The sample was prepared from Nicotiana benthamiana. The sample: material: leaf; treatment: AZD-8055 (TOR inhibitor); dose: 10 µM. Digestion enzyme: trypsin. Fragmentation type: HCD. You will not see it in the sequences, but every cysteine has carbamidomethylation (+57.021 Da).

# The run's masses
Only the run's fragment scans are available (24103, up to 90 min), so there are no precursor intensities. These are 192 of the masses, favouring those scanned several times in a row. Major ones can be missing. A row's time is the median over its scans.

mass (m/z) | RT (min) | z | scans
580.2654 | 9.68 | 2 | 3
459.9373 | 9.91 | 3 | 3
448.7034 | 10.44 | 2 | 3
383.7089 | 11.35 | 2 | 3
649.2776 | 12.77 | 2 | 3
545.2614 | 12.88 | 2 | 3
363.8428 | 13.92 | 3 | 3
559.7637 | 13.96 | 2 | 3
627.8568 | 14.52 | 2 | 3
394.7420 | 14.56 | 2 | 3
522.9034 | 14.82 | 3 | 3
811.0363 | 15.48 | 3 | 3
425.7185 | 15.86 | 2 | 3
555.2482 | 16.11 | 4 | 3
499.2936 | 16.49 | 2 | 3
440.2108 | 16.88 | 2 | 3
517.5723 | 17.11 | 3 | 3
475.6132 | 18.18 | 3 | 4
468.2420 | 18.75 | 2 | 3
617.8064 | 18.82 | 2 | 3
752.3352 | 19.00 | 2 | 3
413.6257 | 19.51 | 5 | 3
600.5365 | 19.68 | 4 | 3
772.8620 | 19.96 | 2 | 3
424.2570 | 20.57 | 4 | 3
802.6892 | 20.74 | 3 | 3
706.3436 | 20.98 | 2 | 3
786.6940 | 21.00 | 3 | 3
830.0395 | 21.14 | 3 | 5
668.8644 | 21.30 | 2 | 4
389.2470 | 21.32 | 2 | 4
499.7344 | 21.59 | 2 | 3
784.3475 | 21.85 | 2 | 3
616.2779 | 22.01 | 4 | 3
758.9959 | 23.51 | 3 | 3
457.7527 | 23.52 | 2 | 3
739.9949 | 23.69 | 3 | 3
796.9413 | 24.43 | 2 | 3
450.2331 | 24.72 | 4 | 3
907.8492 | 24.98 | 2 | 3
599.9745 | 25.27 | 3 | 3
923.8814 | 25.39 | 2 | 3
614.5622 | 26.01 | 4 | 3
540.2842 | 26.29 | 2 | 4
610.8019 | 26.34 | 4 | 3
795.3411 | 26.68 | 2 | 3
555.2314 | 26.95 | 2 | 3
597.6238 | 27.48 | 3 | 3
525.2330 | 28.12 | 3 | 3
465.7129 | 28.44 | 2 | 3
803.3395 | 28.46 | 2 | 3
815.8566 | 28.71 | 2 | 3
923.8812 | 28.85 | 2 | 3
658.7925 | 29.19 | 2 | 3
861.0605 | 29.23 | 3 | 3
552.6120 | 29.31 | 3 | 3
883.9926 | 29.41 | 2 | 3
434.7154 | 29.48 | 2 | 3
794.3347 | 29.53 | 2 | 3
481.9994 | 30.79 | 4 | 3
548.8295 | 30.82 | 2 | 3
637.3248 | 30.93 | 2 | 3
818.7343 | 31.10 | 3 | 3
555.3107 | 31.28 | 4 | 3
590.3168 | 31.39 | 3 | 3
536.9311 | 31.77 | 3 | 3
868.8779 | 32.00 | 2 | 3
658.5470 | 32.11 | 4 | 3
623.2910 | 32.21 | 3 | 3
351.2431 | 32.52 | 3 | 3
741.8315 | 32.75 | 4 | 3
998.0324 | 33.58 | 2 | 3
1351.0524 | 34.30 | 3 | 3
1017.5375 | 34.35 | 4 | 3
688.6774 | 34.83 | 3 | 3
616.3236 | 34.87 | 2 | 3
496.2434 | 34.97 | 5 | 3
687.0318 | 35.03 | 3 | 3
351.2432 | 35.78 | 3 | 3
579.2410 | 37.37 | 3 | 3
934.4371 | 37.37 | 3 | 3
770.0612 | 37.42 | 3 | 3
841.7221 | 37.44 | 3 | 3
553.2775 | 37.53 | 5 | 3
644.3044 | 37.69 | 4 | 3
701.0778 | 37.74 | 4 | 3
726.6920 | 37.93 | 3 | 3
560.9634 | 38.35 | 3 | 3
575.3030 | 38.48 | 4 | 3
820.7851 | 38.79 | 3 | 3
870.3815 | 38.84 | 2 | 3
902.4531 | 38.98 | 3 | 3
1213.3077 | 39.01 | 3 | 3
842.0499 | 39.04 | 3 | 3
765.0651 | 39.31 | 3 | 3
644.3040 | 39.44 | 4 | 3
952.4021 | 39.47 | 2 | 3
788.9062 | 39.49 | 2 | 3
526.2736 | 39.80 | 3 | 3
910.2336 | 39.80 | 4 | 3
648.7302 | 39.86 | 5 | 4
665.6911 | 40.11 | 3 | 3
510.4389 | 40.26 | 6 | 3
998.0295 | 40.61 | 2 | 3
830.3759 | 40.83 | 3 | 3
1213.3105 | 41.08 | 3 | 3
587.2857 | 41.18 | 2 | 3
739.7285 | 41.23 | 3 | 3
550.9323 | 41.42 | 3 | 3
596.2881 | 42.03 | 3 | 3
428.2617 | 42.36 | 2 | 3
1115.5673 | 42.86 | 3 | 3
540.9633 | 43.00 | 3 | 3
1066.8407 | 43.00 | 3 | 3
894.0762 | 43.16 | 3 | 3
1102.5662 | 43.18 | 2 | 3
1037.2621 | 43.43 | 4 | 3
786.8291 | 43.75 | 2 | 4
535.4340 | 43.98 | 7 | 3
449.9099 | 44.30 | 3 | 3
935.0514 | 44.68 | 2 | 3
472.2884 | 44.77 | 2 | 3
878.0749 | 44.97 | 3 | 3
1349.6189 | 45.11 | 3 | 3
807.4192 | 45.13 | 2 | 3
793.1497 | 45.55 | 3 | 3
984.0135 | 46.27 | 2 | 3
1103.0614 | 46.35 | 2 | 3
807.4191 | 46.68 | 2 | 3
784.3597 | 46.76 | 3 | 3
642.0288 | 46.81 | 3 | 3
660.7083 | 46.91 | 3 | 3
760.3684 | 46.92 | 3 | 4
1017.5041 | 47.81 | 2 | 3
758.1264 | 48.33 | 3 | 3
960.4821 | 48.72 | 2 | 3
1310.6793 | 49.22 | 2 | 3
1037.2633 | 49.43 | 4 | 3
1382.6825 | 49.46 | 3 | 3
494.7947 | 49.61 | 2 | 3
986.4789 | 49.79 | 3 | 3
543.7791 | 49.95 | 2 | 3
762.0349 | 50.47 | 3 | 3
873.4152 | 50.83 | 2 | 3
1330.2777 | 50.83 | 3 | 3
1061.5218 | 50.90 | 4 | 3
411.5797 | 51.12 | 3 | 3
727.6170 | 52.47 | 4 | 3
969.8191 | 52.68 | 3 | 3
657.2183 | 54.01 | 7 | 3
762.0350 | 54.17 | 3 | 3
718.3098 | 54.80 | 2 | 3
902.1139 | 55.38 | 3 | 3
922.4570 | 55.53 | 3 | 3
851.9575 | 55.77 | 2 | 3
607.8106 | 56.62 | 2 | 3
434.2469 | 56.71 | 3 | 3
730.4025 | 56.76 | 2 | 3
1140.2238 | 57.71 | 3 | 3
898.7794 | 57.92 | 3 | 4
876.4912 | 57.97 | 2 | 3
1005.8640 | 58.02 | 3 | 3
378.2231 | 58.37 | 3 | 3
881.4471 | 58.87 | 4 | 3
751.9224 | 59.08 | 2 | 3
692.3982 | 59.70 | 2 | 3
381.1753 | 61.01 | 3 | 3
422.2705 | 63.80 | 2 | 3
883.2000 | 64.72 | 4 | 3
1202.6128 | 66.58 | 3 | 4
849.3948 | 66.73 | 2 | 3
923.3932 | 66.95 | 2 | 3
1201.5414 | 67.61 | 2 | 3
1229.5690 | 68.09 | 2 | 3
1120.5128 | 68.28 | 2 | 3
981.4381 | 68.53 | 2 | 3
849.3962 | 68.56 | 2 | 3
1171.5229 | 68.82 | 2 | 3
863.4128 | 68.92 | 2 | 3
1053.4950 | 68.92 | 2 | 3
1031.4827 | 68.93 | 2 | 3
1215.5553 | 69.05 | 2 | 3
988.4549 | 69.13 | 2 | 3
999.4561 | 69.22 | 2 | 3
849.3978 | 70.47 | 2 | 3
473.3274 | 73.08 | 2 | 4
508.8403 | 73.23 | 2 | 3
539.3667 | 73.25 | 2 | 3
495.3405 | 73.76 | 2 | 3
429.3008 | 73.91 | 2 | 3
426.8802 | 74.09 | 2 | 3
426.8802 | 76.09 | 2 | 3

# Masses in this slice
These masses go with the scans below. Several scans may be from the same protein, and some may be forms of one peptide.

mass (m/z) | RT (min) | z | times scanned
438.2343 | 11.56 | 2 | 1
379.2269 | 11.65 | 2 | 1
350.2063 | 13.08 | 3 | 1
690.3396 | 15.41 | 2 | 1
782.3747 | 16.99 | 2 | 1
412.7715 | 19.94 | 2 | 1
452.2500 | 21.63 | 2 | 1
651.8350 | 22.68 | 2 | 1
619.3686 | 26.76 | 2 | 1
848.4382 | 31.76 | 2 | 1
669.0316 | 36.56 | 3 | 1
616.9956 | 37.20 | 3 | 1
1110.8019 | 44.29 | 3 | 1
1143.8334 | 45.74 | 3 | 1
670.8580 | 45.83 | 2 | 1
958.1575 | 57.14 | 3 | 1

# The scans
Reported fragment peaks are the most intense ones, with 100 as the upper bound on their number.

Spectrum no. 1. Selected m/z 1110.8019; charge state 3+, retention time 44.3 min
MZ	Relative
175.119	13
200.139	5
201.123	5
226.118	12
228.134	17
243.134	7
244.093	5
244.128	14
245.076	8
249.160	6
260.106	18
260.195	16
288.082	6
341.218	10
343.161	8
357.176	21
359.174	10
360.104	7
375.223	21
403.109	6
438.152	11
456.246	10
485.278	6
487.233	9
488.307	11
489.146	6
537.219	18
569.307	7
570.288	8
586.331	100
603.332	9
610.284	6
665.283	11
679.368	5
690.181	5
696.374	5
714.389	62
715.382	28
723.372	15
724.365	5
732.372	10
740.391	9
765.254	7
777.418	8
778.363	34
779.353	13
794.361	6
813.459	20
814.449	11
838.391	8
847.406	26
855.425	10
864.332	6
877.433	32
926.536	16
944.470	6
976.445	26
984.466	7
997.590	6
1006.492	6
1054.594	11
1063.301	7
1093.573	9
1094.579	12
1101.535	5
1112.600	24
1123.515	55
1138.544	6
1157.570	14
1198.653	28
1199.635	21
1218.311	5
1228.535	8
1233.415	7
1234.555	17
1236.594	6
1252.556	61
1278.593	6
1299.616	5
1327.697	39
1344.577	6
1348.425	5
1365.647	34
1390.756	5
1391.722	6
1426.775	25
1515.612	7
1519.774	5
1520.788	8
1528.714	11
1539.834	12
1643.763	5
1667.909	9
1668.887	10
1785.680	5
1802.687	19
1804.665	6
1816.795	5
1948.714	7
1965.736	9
Proposed peptide: LNEVNGLDEEDDGDGDDYIEFEDEDIDKI
Confidence in the match: confident
Source protein: Eukaryotic translation initiation factor 4C (LOC104222948, A0A1U7WD58, Nicotiana sylvestris)
Marked peaks: {"200.139": "a2", "228.134": "b2", "260.195": "y2", "288.082": "int DDG", "343.161": "int NEV", "357.176": "b3", "360.104": "int EDD", "375.223": "y3", "403.109": "int DDGD", "456.246": "b4", "488.307": "y4", "489.146": "int DEED", "570.288": "b5", "603.332": "y5", "610.284": "b6-NH3", "723.372": "b7-NH3", "732.372": "y6", "740.391": "b7", "838.391": "b8-NH3", "847.406": "y7", "855.425": "b8", "976.445": "y8", "984.466": "b9", "1123.515": "y9", "1228.535": "b11", "1234.555": "y10-H2O", "1252.556": "y10", "1365.647": "y11", "1515.612": "b14", "1528.714": "y12", "1785.680": "b17-NH3", "1802.687": "b17", "1948.714": "b18-NH3", "1965.736": "b18"}

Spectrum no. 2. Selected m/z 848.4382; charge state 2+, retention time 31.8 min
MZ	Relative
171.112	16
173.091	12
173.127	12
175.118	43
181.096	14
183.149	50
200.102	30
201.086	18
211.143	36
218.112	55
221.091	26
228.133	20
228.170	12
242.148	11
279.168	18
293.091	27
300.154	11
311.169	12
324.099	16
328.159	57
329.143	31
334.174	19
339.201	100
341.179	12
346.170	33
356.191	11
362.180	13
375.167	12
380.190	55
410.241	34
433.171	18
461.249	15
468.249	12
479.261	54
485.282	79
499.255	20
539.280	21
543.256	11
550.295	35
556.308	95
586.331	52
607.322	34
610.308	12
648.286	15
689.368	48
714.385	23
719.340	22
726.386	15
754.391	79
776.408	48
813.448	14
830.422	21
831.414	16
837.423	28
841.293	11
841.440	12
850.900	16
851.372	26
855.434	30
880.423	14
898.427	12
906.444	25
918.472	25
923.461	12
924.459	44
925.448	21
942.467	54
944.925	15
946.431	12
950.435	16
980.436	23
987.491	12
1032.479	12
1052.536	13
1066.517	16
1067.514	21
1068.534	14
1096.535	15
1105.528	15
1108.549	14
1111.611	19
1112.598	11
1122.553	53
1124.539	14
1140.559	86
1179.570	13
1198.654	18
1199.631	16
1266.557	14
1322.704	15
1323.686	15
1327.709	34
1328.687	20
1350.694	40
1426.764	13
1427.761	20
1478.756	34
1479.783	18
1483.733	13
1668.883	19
Proposed peptide: EIHVAGFTSPTPIQAQ
Confidence in the match: confident
Source protein: RNA helicase (LOC104217693, A0A1U7VMW2, Nicotiana sylvestris)
Marked peaks: {"200.102": "y2-H2O", "201.086": "y2-NH3", "218.112": "y2", "228.133": "int VAG", "328.159": "y3-H2O", "329.143": "y3-NH3", "339.201": "int PIQ", "346.170": "y3", "362.180": "b3-H2O", "380.190": "b3", "410.241": "int PIQA", "461.249": "b4-H2O", "479.261": "b4", "539.280": "y5-NH3", "550.295": "b5", "556.308": "y5", "607.322": "b6", "610.308": "b12-H2O^2", "726.386": "a7", "754.391": "b7", "837.423": "b8-H2O", "841.440": "y8", "855.434": "b8", "924.459": "b9-H2O", "925.448": "y9-NH3", "942.467": "b9", "1122.553": "b11-H2O", "1140.559": "b11", "1322.704": "a13", "1350.694": "b13", "1478.756": "b14"}

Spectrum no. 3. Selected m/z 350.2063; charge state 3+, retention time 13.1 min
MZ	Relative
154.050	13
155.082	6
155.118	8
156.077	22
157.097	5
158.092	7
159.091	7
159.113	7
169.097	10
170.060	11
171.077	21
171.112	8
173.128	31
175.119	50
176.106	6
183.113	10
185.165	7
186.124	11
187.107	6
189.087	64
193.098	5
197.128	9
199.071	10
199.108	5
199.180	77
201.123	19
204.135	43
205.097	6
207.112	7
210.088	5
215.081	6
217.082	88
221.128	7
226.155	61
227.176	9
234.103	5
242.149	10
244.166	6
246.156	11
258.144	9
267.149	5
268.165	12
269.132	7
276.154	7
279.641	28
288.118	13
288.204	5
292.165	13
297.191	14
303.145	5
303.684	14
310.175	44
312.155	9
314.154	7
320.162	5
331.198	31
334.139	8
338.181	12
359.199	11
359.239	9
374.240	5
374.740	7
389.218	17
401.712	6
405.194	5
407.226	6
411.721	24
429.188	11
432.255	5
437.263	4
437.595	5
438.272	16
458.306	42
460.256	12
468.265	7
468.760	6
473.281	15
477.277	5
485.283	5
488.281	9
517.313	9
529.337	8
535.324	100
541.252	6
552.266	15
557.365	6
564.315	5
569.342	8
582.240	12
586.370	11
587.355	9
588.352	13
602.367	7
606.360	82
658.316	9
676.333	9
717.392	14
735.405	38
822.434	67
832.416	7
Proposed peptide: LLSEAPKYK
Confidence in the match: confident
Source protein: 40S ribosomal protein S25 (LOC104212185, A0A1U7UZX1, Nicotiana sylvestris)
Marked peaks: {"199.180": "a2", "227.176": "b2", "268.165": "y4^2", "288.118": "int SEA", "292.165": "y2-H2O", "297.191": "int APK", "303.684": "y5^2", "310.175": "y2", "359.199": "y6-H2O^2", "389.218": "int PKY", "411.721": "y7^2", "438.272": "y3", "460.256": "int APKY", "468.265": "y8^2", "517.313": "y4-H2O", "535.324": "y4", "606.360": "y5", "717.392": "y6-H2O", "735.405": "y6", "822.434": "y7"}

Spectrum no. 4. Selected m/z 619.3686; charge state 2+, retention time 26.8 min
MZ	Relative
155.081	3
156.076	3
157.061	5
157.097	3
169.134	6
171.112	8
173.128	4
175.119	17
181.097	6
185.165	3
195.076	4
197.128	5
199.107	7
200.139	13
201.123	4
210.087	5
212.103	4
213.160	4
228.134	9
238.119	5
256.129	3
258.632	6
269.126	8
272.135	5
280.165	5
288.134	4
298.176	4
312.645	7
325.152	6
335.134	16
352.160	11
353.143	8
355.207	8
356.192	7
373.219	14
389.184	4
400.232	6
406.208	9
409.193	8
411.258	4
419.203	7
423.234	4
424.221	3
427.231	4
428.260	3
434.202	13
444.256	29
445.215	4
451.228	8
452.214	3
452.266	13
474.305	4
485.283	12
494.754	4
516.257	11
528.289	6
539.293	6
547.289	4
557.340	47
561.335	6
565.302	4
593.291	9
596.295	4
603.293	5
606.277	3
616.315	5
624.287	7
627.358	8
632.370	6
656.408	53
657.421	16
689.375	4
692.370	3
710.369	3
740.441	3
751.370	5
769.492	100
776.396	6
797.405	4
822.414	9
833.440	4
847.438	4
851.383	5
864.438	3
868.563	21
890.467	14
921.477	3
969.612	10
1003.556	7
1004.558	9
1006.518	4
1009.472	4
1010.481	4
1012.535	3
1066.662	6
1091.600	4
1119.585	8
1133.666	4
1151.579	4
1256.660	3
Proposed peptide: NGPTVLVLAPTR
Confidence in the match: confident
Source protein: RNA helicase (LOC104217693, A0A1U7VMW2, Nicotiana sylvestris)
Marked peaks: {"155.081": "int GP", "171.112": "int PT-CO", "173.128": "int TV-CO", "175.119": "y1", "181.097": "int PT-H2O", "185.165": "int VL-CO", "199.107": "int PT", "201.123": "int TV", "213.160": "int VL", "238.119": "int GPT-H2O", "256.129": "int GPT", "269.126": "b3", "280.165": "int PTV-H2O", "298.176": "int PTV", "352.160": "b4-H2O", "353.143": "b4-NH3", "355.207": "y3-H2O", "356.192": "y3-NH3", "373.219": "y3", "411.258": "int PTVL", "427.231": "y4-NH3", "444.256": "y4", "451.228": "b5-H2O", "452.214": "b5-NH3", "557.340": "y5", "565.302": "b6-NH3", "656.408": "y6", "769.492": "y7", "868.563": "y8", "969.612": "y9", "1066.662": "y10"}

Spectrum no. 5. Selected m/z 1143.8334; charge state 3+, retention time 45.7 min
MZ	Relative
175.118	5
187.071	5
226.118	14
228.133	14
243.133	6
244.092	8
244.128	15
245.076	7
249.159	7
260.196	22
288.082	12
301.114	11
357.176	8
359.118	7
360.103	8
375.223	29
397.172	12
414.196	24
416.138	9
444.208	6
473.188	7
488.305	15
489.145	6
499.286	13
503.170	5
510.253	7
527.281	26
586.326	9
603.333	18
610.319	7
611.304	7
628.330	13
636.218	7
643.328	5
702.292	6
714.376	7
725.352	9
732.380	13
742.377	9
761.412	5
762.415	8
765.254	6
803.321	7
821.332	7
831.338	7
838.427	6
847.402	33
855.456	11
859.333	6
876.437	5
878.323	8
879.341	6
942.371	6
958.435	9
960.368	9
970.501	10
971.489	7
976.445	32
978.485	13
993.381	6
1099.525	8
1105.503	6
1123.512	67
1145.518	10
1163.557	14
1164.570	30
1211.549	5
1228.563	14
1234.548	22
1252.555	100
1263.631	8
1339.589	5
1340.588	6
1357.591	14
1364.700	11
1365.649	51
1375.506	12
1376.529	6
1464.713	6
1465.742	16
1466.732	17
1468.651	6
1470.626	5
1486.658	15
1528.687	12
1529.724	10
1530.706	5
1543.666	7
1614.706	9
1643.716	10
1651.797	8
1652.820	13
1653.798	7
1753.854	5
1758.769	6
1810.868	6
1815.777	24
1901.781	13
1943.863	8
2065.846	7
Proposed peptide: LNEGITGGLDEEEEGAGDDYIEFEDEDIDKI
Confidence in the match: confident
Source protein: a variant or close relative of Eukaryotic translation initiation factor 4C (LOC104222948, A0A1U7WD58, Nicotiana sylvestris)
Marked peaks: {"187.071": "int EG", "228.133": "b2", "243.133": "int IE", "244.092": "int NE", "244.128": "int DK", "245.076": "int DE", "260.196": "y2", "288.082": "int GDD", "301.114": "int NEG", "357.176": "b3", "359.118": "int AGDD", "360.103": "int DED", "375.223": "y3", "397.172": "b4-NH3", "414.196": "b4", "473.188": "int DEDI", "488.305": "y4", "489.145": "int EDED", "499.286": "a5", "510.253": "b5-NH3", "527.281": "b5", "603.333": "y5", "610.319": "b6-H2O", "611.304": "b6-NH3", "628.330": "b6", "714.376": "a8", "725.352": "b8-NH3", "732.380": "y6", "742.377": "b8", "838.427": "b9-NH3", "847.402": "y7", "855.456": "b9", "958.435": "y8-H2O", "976.445": "y8", "1099.525": "b11", "1105.503": "y9-H2O", "1123.512": "y9", "1211.549": "b12-NH3", "1228.563": "b12", "1234.548": "y10-H2O", "1252.555": "y10", "1339.589": "b13-H2O", "1340.588": "b13-NH3", "1357.591": "b13", "1365.649": "y11", "1468.651": "b14-H2O", "1486.658": "b14", "1528.687": "y12", "1543.666": "b15", "1614.706": "b16", "1643.716": "y13", "1758.769": "y14", "1815.777": "y15", "1901.781": "b19"}

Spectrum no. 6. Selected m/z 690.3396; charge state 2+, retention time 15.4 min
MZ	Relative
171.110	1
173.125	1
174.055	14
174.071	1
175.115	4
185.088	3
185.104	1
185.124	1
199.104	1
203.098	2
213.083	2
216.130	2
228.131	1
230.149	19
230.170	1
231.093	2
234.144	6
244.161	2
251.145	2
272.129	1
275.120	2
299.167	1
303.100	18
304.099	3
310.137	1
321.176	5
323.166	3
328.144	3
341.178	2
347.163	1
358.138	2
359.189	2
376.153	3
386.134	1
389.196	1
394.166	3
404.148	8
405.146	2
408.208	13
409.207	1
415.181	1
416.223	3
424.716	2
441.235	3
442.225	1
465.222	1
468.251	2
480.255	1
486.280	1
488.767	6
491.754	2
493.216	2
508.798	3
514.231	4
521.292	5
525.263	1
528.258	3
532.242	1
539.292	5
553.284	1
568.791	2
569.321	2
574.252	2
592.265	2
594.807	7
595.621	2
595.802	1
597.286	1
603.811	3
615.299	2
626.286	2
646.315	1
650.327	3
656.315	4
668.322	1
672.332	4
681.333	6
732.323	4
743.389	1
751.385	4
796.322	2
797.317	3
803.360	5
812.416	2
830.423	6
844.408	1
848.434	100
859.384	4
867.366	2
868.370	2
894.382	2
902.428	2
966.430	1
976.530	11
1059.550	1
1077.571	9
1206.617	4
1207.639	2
Proposed peptide: [+42.0106]-METKPTEISSSK
Confidence in the match: confident
Source protein: S-formylglutathione hydrolase (LOC104217807, A0A1U7VVK9, Nicotiana sylvestris)
Marked peaks: {"230.149": "int TK", "234.144": "y2", "303.100": "b2", "321.176": "y3", "341.178": "int ETK-H2O", "359.189": "int ETK", "376.153": "a3", "386.134": "b3-H2O", "404.148": "b3", "408.208": "y4", "424.716": "y8^2", "441.235": "int PTEI", "480.255": "y9-NH3^2", "488.767": "y9^2", "514.231": "b4-H2O", "521.292": "y5", "532.242": "b4", "539.292": "y10^2", "594.807": "y11-H2O^2", "603.811": "y11^2", "615.299": "int PTEISS", "650.327": "y6", "681.333": "p-H2O^2", "751.385": "y7", "830.423": "y8-H2O", "848.434": "y8", "859.384": "b7", "976.530": "y9", "1077.571": "y10", "1206.617": "y11"}

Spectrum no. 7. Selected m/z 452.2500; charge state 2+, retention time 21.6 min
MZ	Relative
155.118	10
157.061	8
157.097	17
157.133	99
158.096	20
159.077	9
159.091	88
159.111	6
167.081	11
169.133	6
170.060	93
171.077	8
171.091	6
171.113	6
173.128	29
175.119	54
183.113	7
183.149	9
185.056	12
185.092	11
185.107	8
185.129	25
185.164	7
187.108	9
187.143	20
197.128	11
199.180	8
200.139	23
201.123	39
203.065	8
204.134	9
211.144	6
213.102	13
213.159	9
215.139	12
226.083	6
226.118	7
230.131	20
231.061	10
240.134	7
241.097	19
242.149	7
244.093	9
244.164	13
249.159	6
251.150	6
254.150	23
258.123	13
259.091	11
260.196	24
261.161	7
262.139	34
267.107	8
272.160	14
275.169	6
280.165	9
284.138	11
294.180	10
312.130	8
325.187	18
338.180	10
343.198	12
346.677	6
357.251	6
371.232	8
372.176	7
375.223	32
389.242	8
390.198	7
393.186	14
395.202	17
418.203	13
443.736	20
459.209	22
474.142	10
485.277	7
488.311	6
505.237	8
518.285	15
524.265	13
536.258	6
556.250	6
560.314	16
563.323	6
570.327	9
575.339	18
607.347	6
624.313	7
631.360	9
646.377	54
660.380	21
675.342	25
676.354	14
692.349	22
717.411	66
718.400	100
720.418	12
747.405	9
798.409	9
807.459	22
Proposed peptide: WAASIIDK
Confidence in the match: confident
Source protein: Sucrose-phosphate synthase (LOC104224363, A0A1U7WAN7, Nicotiana sylvestris)
Marked peaks: {"159.091": "W immonium", "230.131": "a2", "254.150": "int ASI-H2O", "258.123": "b2", "262.139": "y2", "272.160": "int ASI", "343.198": "int AASI", "375.223": "y3", "443.736": "p-NH3^2", "488.311": "y4", "575.339": "y5", "646.377": "y6", "717.411": "y7"}

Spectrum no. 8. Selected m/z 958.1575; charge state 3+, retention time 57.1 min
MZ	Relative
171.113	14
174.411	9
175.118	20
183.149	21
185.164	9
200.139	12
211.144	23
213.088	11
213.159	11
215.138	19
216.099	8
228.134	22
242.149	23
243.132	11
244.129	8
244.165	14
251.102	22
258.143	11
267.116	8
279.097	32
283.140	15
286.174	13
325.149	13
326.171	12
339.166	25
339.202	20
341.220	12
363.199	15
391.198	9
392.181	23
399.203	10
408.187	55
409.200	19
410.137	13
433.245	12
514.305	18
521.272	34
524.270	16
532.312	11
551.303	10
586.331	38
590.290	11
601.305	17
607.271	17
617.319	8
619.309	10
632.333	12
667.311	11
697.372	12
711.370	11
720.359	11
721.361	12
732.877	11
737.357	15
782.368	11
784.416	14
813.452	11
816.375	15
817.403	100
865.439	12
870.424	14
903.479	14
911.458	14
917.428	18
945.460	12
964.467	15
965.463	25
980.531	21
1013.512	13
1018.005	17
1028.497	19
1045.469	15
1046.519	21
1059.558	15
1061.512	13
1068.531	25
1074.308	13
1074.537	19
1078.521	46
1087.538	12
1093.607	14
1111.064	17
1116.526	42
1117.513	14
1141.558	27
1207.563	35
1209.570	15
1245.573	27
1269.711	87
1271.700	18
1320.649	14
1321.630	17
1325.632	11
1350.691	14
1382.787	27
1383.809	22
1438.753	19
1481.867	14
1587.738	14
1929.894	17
Proposed peptide: MYDYVVKELP[+15.9949]ALLLENFPELDTSR at M+1
Confidence in the match: probable
Other candidates: M[+15.9949]YDYVVKELPALLLENFPELDTSR at M+1 (unlikely)
Source protein: S-formylglutathione hydrolase (LOC104217807, A0A1U7VVK9, Nicotiana sylvestris)
Marked peaks under the best match: {"175.118": "y1", "267.116": "a2", "363.199": "y3", "409.200": "y7^2", "410.137": "b3", "720.359": "y6", "721.361": "y6+i", "817.403": "y7", "964.467": "y8", "965.463": "y8+i", "1078.521": "y9", "1141.558": "b9", "1207.563": "y10", "1320.649": "y11", "1325.632": "b11", "1438.753": "b12"}

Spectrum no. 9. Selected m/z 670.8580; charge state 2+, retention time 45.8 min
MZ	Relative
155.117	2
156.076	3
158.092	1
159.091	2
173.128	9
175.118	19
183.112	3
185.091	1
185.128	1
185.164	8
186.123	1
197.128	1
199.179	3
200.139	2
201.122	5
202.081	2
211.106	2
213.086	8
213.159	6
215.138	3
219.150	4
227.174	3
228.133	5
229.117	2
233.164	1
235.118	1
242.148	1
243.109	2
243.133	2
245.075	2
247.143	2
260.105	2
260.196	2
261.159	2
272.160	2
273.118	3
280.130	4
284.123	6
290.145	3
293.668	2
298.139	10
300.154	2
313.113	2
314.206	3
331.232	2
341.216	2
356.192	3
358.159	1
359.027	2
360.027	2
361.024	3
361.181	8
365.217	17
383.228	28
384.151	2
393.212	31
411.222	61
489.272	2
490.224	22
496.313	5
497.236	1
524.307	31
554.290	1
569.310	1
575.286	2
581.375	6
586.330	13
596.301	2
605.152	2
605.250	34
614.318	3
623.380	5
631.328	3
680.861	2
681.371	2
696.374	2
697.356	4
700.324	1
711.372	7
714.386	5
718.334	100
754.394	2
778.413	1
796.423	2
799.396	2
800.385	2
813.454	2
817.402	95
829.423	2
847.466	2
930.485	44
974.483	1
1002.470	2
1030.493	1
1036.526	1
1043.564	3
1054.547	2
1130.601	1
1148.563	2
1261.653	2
Proposed peptide: [-17.0265]-QVSLLVLDEADR
Confidence in the match: confident
Source protein: RNA helicase (LOC104217693, A0A1U7VMW2, Nicotiana sylvestris)
Marked peaks: {"158.092": "y1-NH3", "173.128": "int SL-CO", "175.118": "y1", "183.112": "a2", "185.164": "int LV-CO", "199.179": "int LL-CO", "201.122": "int SL", "211.106": "b2", "213.159": "int LV", "227.174": "int LL", "229.117": "int LD", "245.075": "int DE", "273.118": "y2-NH3", "280.130": "b3-H2O", "290.145": "y2", "298.139": "b3", "314.206": "int SLL", "358.159": "int LDE", "361.181": "y3", "383.228": "a4", "393.212": "b4-H2O", "411.222": "b4", "490.224": "y4", "496.313": "a5", "524.307": "b5", "605.250": "y5", "623.380": "b6", "700.324": "y6-H2O", "718.334": "y6", "799.396": "y7-H2O", "817.402": "y7", "930.485": "y8", "1043.564": "y9", "1130.601": "y10"}

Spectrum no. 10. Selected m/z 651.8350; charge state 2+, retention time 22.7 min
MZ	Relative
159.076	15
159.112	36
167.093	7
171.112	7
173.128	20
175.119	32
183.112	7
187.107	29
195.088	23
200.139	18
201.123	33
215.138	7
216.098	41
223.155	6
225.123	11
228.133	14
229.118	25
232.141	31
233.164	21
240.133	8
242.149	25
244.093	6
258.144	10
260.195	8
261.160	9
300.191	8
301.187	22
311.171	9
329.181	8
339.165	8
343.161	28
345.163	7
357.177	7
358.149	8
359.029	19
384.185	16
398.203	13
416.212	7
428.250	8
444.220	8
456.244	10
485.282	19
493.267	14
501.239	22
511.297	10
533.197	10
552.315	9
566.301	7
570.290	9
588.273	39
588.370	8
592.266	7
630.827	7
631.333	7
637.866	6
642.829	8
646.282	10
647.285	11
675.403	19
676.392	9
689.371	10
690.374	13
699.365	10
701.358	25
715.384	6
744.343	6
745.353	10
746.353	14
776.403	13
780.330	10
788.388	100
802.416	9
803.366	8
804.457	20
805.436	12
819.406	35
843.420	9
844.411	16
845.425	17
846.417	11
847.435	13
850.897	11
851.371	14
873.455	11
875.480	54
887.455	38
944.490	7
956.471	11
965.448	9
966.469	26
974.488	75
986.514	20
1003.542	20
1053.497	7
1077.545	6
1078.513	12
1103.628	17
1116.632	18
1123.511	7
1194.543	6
Proposed peptide: TGGLSVSLSGPDGR
Confidence in the match: confident
Source protein: AT-hook motif nuclear-localized protein (LOC104214459, A0A1U7V2F8, Nicotiana sylvestris)
Marked peaks: {"159.076": "b2", "175.119": "y1", "216.098": "b3", "228.133": "int GGL", "232.141": "y2", "240.133": "int GLS-H2O", "258.144": "int GLS", "300.191": "int LSV", "301.187": "a4", "311.171": "b4-H2O", "329.181": "b4", "398.203": "b5-H2O", "416.212": "b5", "444.220": "y4", "501.239": "y5", "588.273": "y6", "642.829": "p-H2O^2", "701.358": "y7", "788.388": "y8", "887.455": "y9", "956.471": "y10-H2O", "974.488": "y10"}

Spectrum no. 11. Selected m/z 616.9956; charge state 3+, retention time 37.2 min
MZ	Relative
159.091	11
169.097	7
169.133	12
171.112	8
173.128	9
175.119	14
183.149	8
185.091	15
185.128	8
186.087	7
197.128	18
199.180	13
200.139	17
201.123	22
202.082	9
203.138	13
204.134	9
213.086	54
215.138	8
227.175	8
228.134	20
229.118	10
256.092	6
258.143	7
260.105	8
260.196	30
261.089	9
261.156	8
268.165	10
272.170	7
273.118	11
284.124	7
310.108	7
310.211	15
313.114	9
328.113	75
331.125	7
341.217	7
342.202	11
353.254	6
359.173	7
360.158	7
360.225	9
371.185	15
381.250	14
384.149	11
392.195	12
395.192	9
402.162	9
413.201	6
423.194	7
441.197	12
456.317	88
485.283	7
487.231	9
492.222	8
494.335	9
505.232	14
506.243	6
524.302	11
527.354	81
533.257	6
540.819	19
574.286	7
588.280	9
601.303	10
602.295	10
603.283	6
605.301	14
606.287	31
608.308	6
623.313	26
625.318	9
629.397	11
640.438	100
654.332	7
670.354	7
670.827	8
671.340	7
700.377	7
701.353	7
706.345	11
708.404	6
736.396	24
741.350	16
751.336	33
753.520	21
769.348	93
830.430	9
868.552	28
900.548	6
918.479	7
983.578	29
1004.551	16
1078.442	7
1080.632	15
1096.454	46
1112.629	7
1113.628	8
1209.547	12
Proposed peptide: GGFKDTYPDDLLAPVLK
Confidence in the match: confident
Source protein: acetyl-CoA C-acyltransferase (LOC104232816, A0A1U7X0N9, Nicotiana sylvestris)
Marked peaks: {"169.097": "int AP", "169.133": "int PV-CO", "185.091": "int PD-CO", "185.128": "int LA", "197.128": "int PV", "199.180": "int LL-CO", "201.123": "int DL-CO", "213.086": "int PD", "227.175": "int LL", "229.118": "int DL", "260.196": "y2", "268.165": "int APV", "310.211": "int PVL", "328.113": "int PDD", "342.202": "int DLL", "381.250": "int LAPV", "441.197": "int PDDL", "456.317": "y4", "487.231": "b5-H2O", "527.354": "y5", "540.819": "y10^2", "588.280": "b6-H2O", "606.287": "b6", "625.318": "int PDDLLA", "640.438": "y6", "741.350": "a7", "751.336": "b7-H2O", "753.520": "y7", "769.348": "b7", "868.552": "y8", "983.578": "y9", "1078.442": "b10-H2O", "1080.632": "y10", "1096.454": "b10", "1209.547": "b11"}

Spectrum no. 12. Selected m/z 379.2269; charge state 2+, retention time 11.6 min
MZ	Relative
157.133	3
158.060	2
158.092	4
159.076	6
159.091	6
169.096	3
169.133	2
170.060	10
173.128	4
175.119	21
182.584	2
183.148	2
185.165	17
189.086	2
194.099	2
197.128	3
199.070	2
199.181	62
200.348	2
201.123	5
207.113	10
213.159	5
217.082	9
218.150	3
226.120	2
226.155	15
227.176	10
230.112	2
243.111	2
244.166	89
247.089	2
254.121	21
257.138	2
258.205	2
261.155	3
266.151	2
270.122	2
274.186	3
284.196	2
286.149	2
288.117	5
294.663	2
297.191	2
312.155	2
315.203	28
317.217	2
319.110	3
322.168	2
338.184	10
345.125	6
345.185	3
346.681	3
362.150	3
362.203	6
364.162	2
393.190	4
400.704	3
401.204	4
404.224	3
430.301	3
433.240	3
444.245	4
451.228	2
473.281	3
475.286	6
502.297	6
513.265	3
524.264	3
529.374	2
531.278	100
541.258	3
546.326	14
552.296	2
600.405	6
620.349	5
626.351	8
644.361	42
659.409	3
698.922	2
Relative to scan 3, this peptide measures about 291.16 Da lighter. Shared peaks include scan 3's b2. Shifted by that mass: that scan's y4 to 244.166 (y2 here), y5 to 315.203 (y3 here), y6 to 444.245 (y4 here), y7 to 531.278 (y5 here).
Proposed peptide: LLSEAPK
Confidence in the match: probable
Source protein: 40S ribosomal protein S25 (LOC104212185, A0A1U7UZX1, Nicotiana sylvestris)
Marked peaks: {"169.096": "int AP", "173.128": "int LS-CO", "189.086": "int SE-CO", "199.070": "int SE-H2O", "199.181": "a2", "201.123": "int LS", "217.082": "int SE", "226.155": "y2-H2O", "227.176": "b2", "244.166": "y2", "257.138": "y5-H2O^2", "288.117": "int SEA", "297.191": "y3-H2O", "315.203": "y3", "401.204": "int LSEA", "444.245": "y4", "513.265": "y5-H2O", "531.278": "y5", "626.351": "y6-H2O", "644.361": "y6"}

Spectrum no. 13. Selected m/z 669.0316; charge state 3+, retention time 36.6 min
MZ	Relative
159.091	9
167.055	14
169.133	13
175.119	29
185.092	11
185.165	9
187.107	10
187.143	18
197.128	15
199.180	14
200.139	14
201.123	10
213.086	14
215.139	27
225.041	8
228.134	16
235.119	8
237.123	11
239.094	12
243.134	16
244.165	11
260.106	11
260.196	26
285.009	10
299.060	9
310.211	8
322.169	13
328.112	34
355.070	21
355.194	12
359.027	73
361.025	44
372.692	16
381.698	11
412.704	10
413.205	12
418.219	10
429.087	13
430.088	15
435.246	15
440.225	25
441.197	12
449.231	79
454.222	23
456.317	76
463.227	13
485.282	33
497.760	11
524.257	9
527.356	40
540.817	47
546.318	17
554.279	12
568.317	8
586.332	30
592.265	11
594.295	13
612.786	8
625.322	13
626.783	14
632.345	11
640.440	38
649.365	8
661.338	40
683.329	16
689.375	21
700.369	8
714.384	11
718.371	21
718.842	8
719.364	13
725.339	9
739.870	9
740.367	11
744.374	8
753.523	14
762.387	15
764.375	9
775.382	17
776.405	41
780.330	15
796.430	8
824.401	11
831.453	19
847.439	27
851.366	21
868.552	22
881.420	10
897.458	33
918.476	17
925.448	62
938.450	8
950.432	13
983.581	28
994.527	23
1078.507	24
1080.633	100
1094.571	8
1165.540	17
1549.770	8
Relative to scan 11, this peptide measures about 156.11 Da heavier. Shared peaks include scan 11's y4, y5, y6, y7, y8, y9, y10 and y10^2. Shifted by that mass: that scan's b6 to 762.387 (b7 here), b7 to 925.448 (b8 here).
Proposed peptide: RGGFKDTYPDDLLAPVLK
Confidence in the match: confident
Source protein: acetyl-CoA C-acyltransferase (LOC104232816, A0A1U7X0N9, Nicotiana sylvestris)
Marked peaks: {"260.196": "y2", "310.211": "int PVL", "322.169": "b6-H2O^2", "328.112": "int PDD", "372.692": "b7-H2O^2", "381.698": "b7^2", "418.219": "b4", "441.197": "int PDDL", "454.222": "b8-H2O^2", "456.317": "y4", "463.227": "b8^2", "527.356": "y5", "540.817": "y10^2", "546.318": "b5", "554.279": "int PDDLL", "625.322": "int PDDLLA", "626.783": "b11^2", "640.440": "y6", "661.338": "b6", "683.329": "b12^2", "739.870": "b13^2", "740.367": "b13^2+i", "744.374": "b7-H2O", "753.523": "y7", "762.387": "b7", "775.382": "b14^2", "868.552": "y8", "897.458": "a8", "925.448": "b8", "983.581": "y9", "1080.633": "y10", "1549.770": "b14"}

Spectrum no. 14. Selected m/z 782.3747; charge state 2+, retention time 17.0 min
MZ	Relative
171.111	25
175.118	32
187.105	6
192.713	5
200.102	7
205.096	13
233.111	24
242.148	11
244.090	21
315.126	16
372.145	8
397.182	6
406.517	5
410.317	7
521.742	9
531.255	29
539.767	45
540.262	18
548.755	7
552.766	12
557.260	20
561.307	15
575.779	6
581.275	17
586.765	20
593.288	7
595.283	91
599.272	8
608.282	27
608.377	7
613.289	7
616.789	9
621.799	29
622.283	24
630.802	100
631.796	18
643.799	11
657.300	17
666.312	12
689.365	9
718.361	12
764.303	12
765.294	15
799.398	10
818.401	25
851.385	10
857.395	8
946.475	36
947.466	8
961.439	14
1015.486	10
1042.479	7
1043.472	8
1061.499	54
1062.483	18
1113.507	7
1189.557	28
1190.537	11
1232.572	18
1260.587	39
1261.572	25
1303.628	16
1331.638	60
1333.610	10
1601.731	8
Proposed peptide: FGVTRQEQDQAAVD
Confidence in the match: probable
Other candidates: FGTVRQEQDQAAVD (unlikely)
Source protein: acetyl-CoA C-acyltransferase (LOC104232816, A0A1U7X0N9, Nicotiana sylvestris)
Marked peaks under the best match: {"171.111": "int AV", "200.102": "int QA", "205.096": "b2", "233.111": "y2", "242.148": "int AAV", "244.090": "int QD", "315.126": "int DQA", "531.255": "b9^2", "561.307": "b5", "586.765": "b10-NH3^2", "595.283": "b10^2", "621.799": "b11-H2O^2", "622.283": "b11-NH3^2", "630.802": "b11^2", "657.300": "b12-H2O^2", "666.312": "b12^2", "689.365": "b6", "818.401": "b7", "946.475": "b8", "1043.472": "b9-H2O", "1061.499": "b9", "1189.557": "b10", "1260.587": "b11", "1303.628": "a12", "1331.638": "b12"}

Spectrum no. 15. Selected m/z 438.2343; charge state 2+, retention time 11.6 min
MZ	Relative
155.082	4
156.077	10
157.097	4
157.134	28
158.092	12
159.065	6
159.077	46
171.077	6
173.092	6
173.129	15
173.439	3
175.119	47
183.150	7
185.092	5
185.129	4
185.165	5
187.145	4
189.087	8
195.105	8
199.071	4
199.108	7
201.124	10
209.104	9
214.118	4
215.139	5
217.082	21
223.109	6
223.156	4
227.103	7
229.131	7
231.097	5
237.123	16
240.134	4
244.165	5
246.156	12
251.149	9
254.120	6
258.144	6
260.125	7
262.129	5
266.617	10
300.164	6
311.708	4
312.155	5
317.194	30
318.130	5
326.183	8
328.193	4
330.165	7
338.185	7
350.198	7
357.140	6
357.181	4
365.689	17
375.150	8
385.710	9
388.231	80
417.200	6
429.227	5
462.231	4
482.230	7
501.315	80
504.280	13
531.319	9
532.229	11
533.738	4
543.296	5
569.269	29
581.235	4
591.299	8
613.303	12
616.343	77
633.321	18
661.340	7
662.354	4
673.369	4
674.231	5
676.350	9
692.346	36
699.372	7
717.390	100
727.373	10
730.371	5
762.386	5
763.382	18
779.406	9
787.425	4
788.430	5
Proposed peptide: SATDLAAAR
Confidence in the match: confident
Source protein: Serine/arginine repetitive matrix protein 2 (LOC104225048, A0A1U7W500, Nicotiana sylvestris)
Marked peaks: {"155.082": "int AT-H2O", "157.134": "int LA-CO", "158.092": "y1-NH3", "159.077": "b2", "173.092": "int AT", "175.119": "y1", "185.129": "int LA", "189.087": "int TD-CO", "199.071": "int TD-H2O", "214.118": "int AAA", "217.082": "int TD", "229.131": "y2-NH3", "246.156": "y2", "260.125": "b3", "300.164": "y3-NH3", "312.155": "int TDL-H2O", "317.194": "y3", "330.165": "int TDL", "357.140": "b4-H2O", "375.150": "b4", "385.710": "y8-H2O^2", "388.231": "y4", "429.227": "p-H2O^2", "501.315": "y5", "616.343": "y6", "717.390": "y7", "788.430": "y8"}

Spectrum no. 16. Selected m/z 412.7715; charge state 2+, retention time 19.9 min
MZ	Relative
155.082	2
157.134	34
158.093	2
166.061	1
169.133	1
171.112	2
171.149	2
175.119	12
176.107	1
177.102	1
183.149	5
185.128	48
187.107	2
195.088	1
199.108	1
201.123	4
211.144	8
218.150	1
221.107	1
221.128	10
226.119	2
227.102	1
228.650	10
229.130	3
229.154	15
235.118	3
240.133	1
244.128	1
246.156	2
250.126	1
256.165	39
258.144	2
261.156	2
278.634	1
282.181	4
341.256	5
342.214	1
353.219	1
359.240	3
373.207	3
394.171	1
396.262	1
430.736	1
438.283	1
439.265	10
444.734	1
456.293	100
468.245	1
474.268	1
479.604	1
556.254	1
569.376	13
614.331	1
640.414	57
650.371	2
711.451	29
Proposed peptide: LAAIPIAR
Confidence in the match: confident
Source protein: RNA helicase (LOC104217693, A0A1U7VMW2, Nicotiana sylvestris)
Marked peaks: {"157.134": "a2", "158.093": "y1-NH3", "175.119": "y1", "183.149": "int IP-CO", "185.128": "b2", "211.144": "int IP", "228.650": "y4^2", "229.130": "y2-NH3", "246.156": "y2", "256.165": "b3", "282.181": "int AIP", "342.214": "y3-NH3", "353.219": "int AAIP", "359.240": "y3", "438.283": "y4-H2O", "439.265": "y4-NH3", "456.293": "y4", "569.376": "y5", "640.414": "y6", "711.451": "y7"}

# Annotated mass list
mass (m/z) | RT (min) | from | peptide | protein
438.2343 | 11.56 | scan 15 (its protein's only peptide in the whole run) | SATDLAAAR | Serine/arginine repetitive matrix protein 2 (A0A1U7W500) (rests on one peptide)
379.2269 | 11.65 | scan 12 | LLSEAPK | 40S ribosomal protein S25 (A0A1U7UZX1)
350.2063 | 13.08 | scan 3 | LLSEAPKYK | 40S ribosomal protein S25 (A0A1U7UZX1)
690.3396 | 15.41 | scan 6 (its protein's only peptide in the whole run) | [+42.0106]-METKPTEISSSK | S-formylglutathione hydrolase (A0A1U7VVK9) (rests on one peptide)
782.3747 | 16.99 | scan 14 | FGVTRQEQDQAAVD | acetyl-CoA C-acyltransferase (A0A1U7X0N9)
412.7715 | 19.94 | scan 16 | LAAIPIAR | RNA helicase (A0A1U7VMW2)
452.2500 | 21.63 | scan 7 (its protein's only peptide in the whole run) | WAASIIDK | Sucrose-phosphate synthase (A0A1U7WAN7) (rests on one peptide)
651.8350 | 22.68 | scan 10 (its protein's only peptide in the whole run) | TGGLSVSLSGPDGR | AT-hook motif nuclear-localized protein (A0A1U7V2F8) (rests on one peptide)
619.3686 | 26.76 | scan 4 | NGPTVLVLAPTR | RNA helicase (A0A1U7VMW2)
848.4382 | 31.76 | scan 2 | EIHVAGFTSPTPIQAQ | RNA helicase (A0A1U7VMW2)
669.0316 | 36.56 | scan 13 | RGGFKDTYPDDLLAPVLK | acetyl-CoA C-acyltransferase (A0A1U7X0N9)
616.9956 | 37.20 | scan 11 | GGFKDTYPDDLLAPVLK | acetyl-CoA C-acyltransferase (A0A1U7X0N9)
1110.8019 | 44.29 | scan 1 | LNEVNGLDEEDDGDGDDYIEFEDEDIDKI | Eukaryotic translation initiation factor 4C (A0A1U7WD58)
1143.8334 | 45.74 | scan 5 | LNEGITGGLDEEEEGAGDDYIEFEDEDIDKI | a variant or close relative of Eukaryotic translation initiation factor 4C (A0A1U7WD58)
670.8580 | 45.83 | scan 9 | [-17.0265]-QVSLLVLDEADR | RNA helicase (A0A1U7VMW2)
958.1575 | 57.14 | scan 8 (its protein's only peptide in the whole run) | MYDYVVKELP[+15.9949]ALLLENFPELDTSR at M+1 (site uncertain) | S-formylglutathione hydrolase (A0A1U7VVK9) (rests on one peptide)

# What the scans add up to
- Scans 1 and 5: 2 peptides of Eukaryotic translation initiation factor 4C (LOC104222948, A0A1U7WD58, Nicotiana sylvestris) or of its close relatives.
- Scans 2, 4, 9 and 16: 4 peptides of RNA helicase (LOC104217693, A0A1U7VMW2, Nicotiana sylvestris). These scans cover residues 391-398, 501-516, 558-569 and 633-644 of its 1114 residues.
- Scans 3 and 12: 2 peptides of 40S ribosomal protein S25 (LOC104212185, A0A1U7UZX1, Nicotiana sylvestris). These scans cover residues 50-58 of its 107 residues.
- Scans 6 and 8: 2 peptides of S-formylglutathione hydrolase (LOC104217807, A0A1U7VVK9, Nicotiana sylvestris). These scans cover residues 1-12 and 122-145 of its 284 residues.
- Scans 11, 13 and 14: 3 peptides of acetyl-CoA C-acyltransferase (LOC104232816, A0A1U7X0N9, Nicotiana sylvestris). These scans cover residues 69-86 and 209-222 of its 464 residues.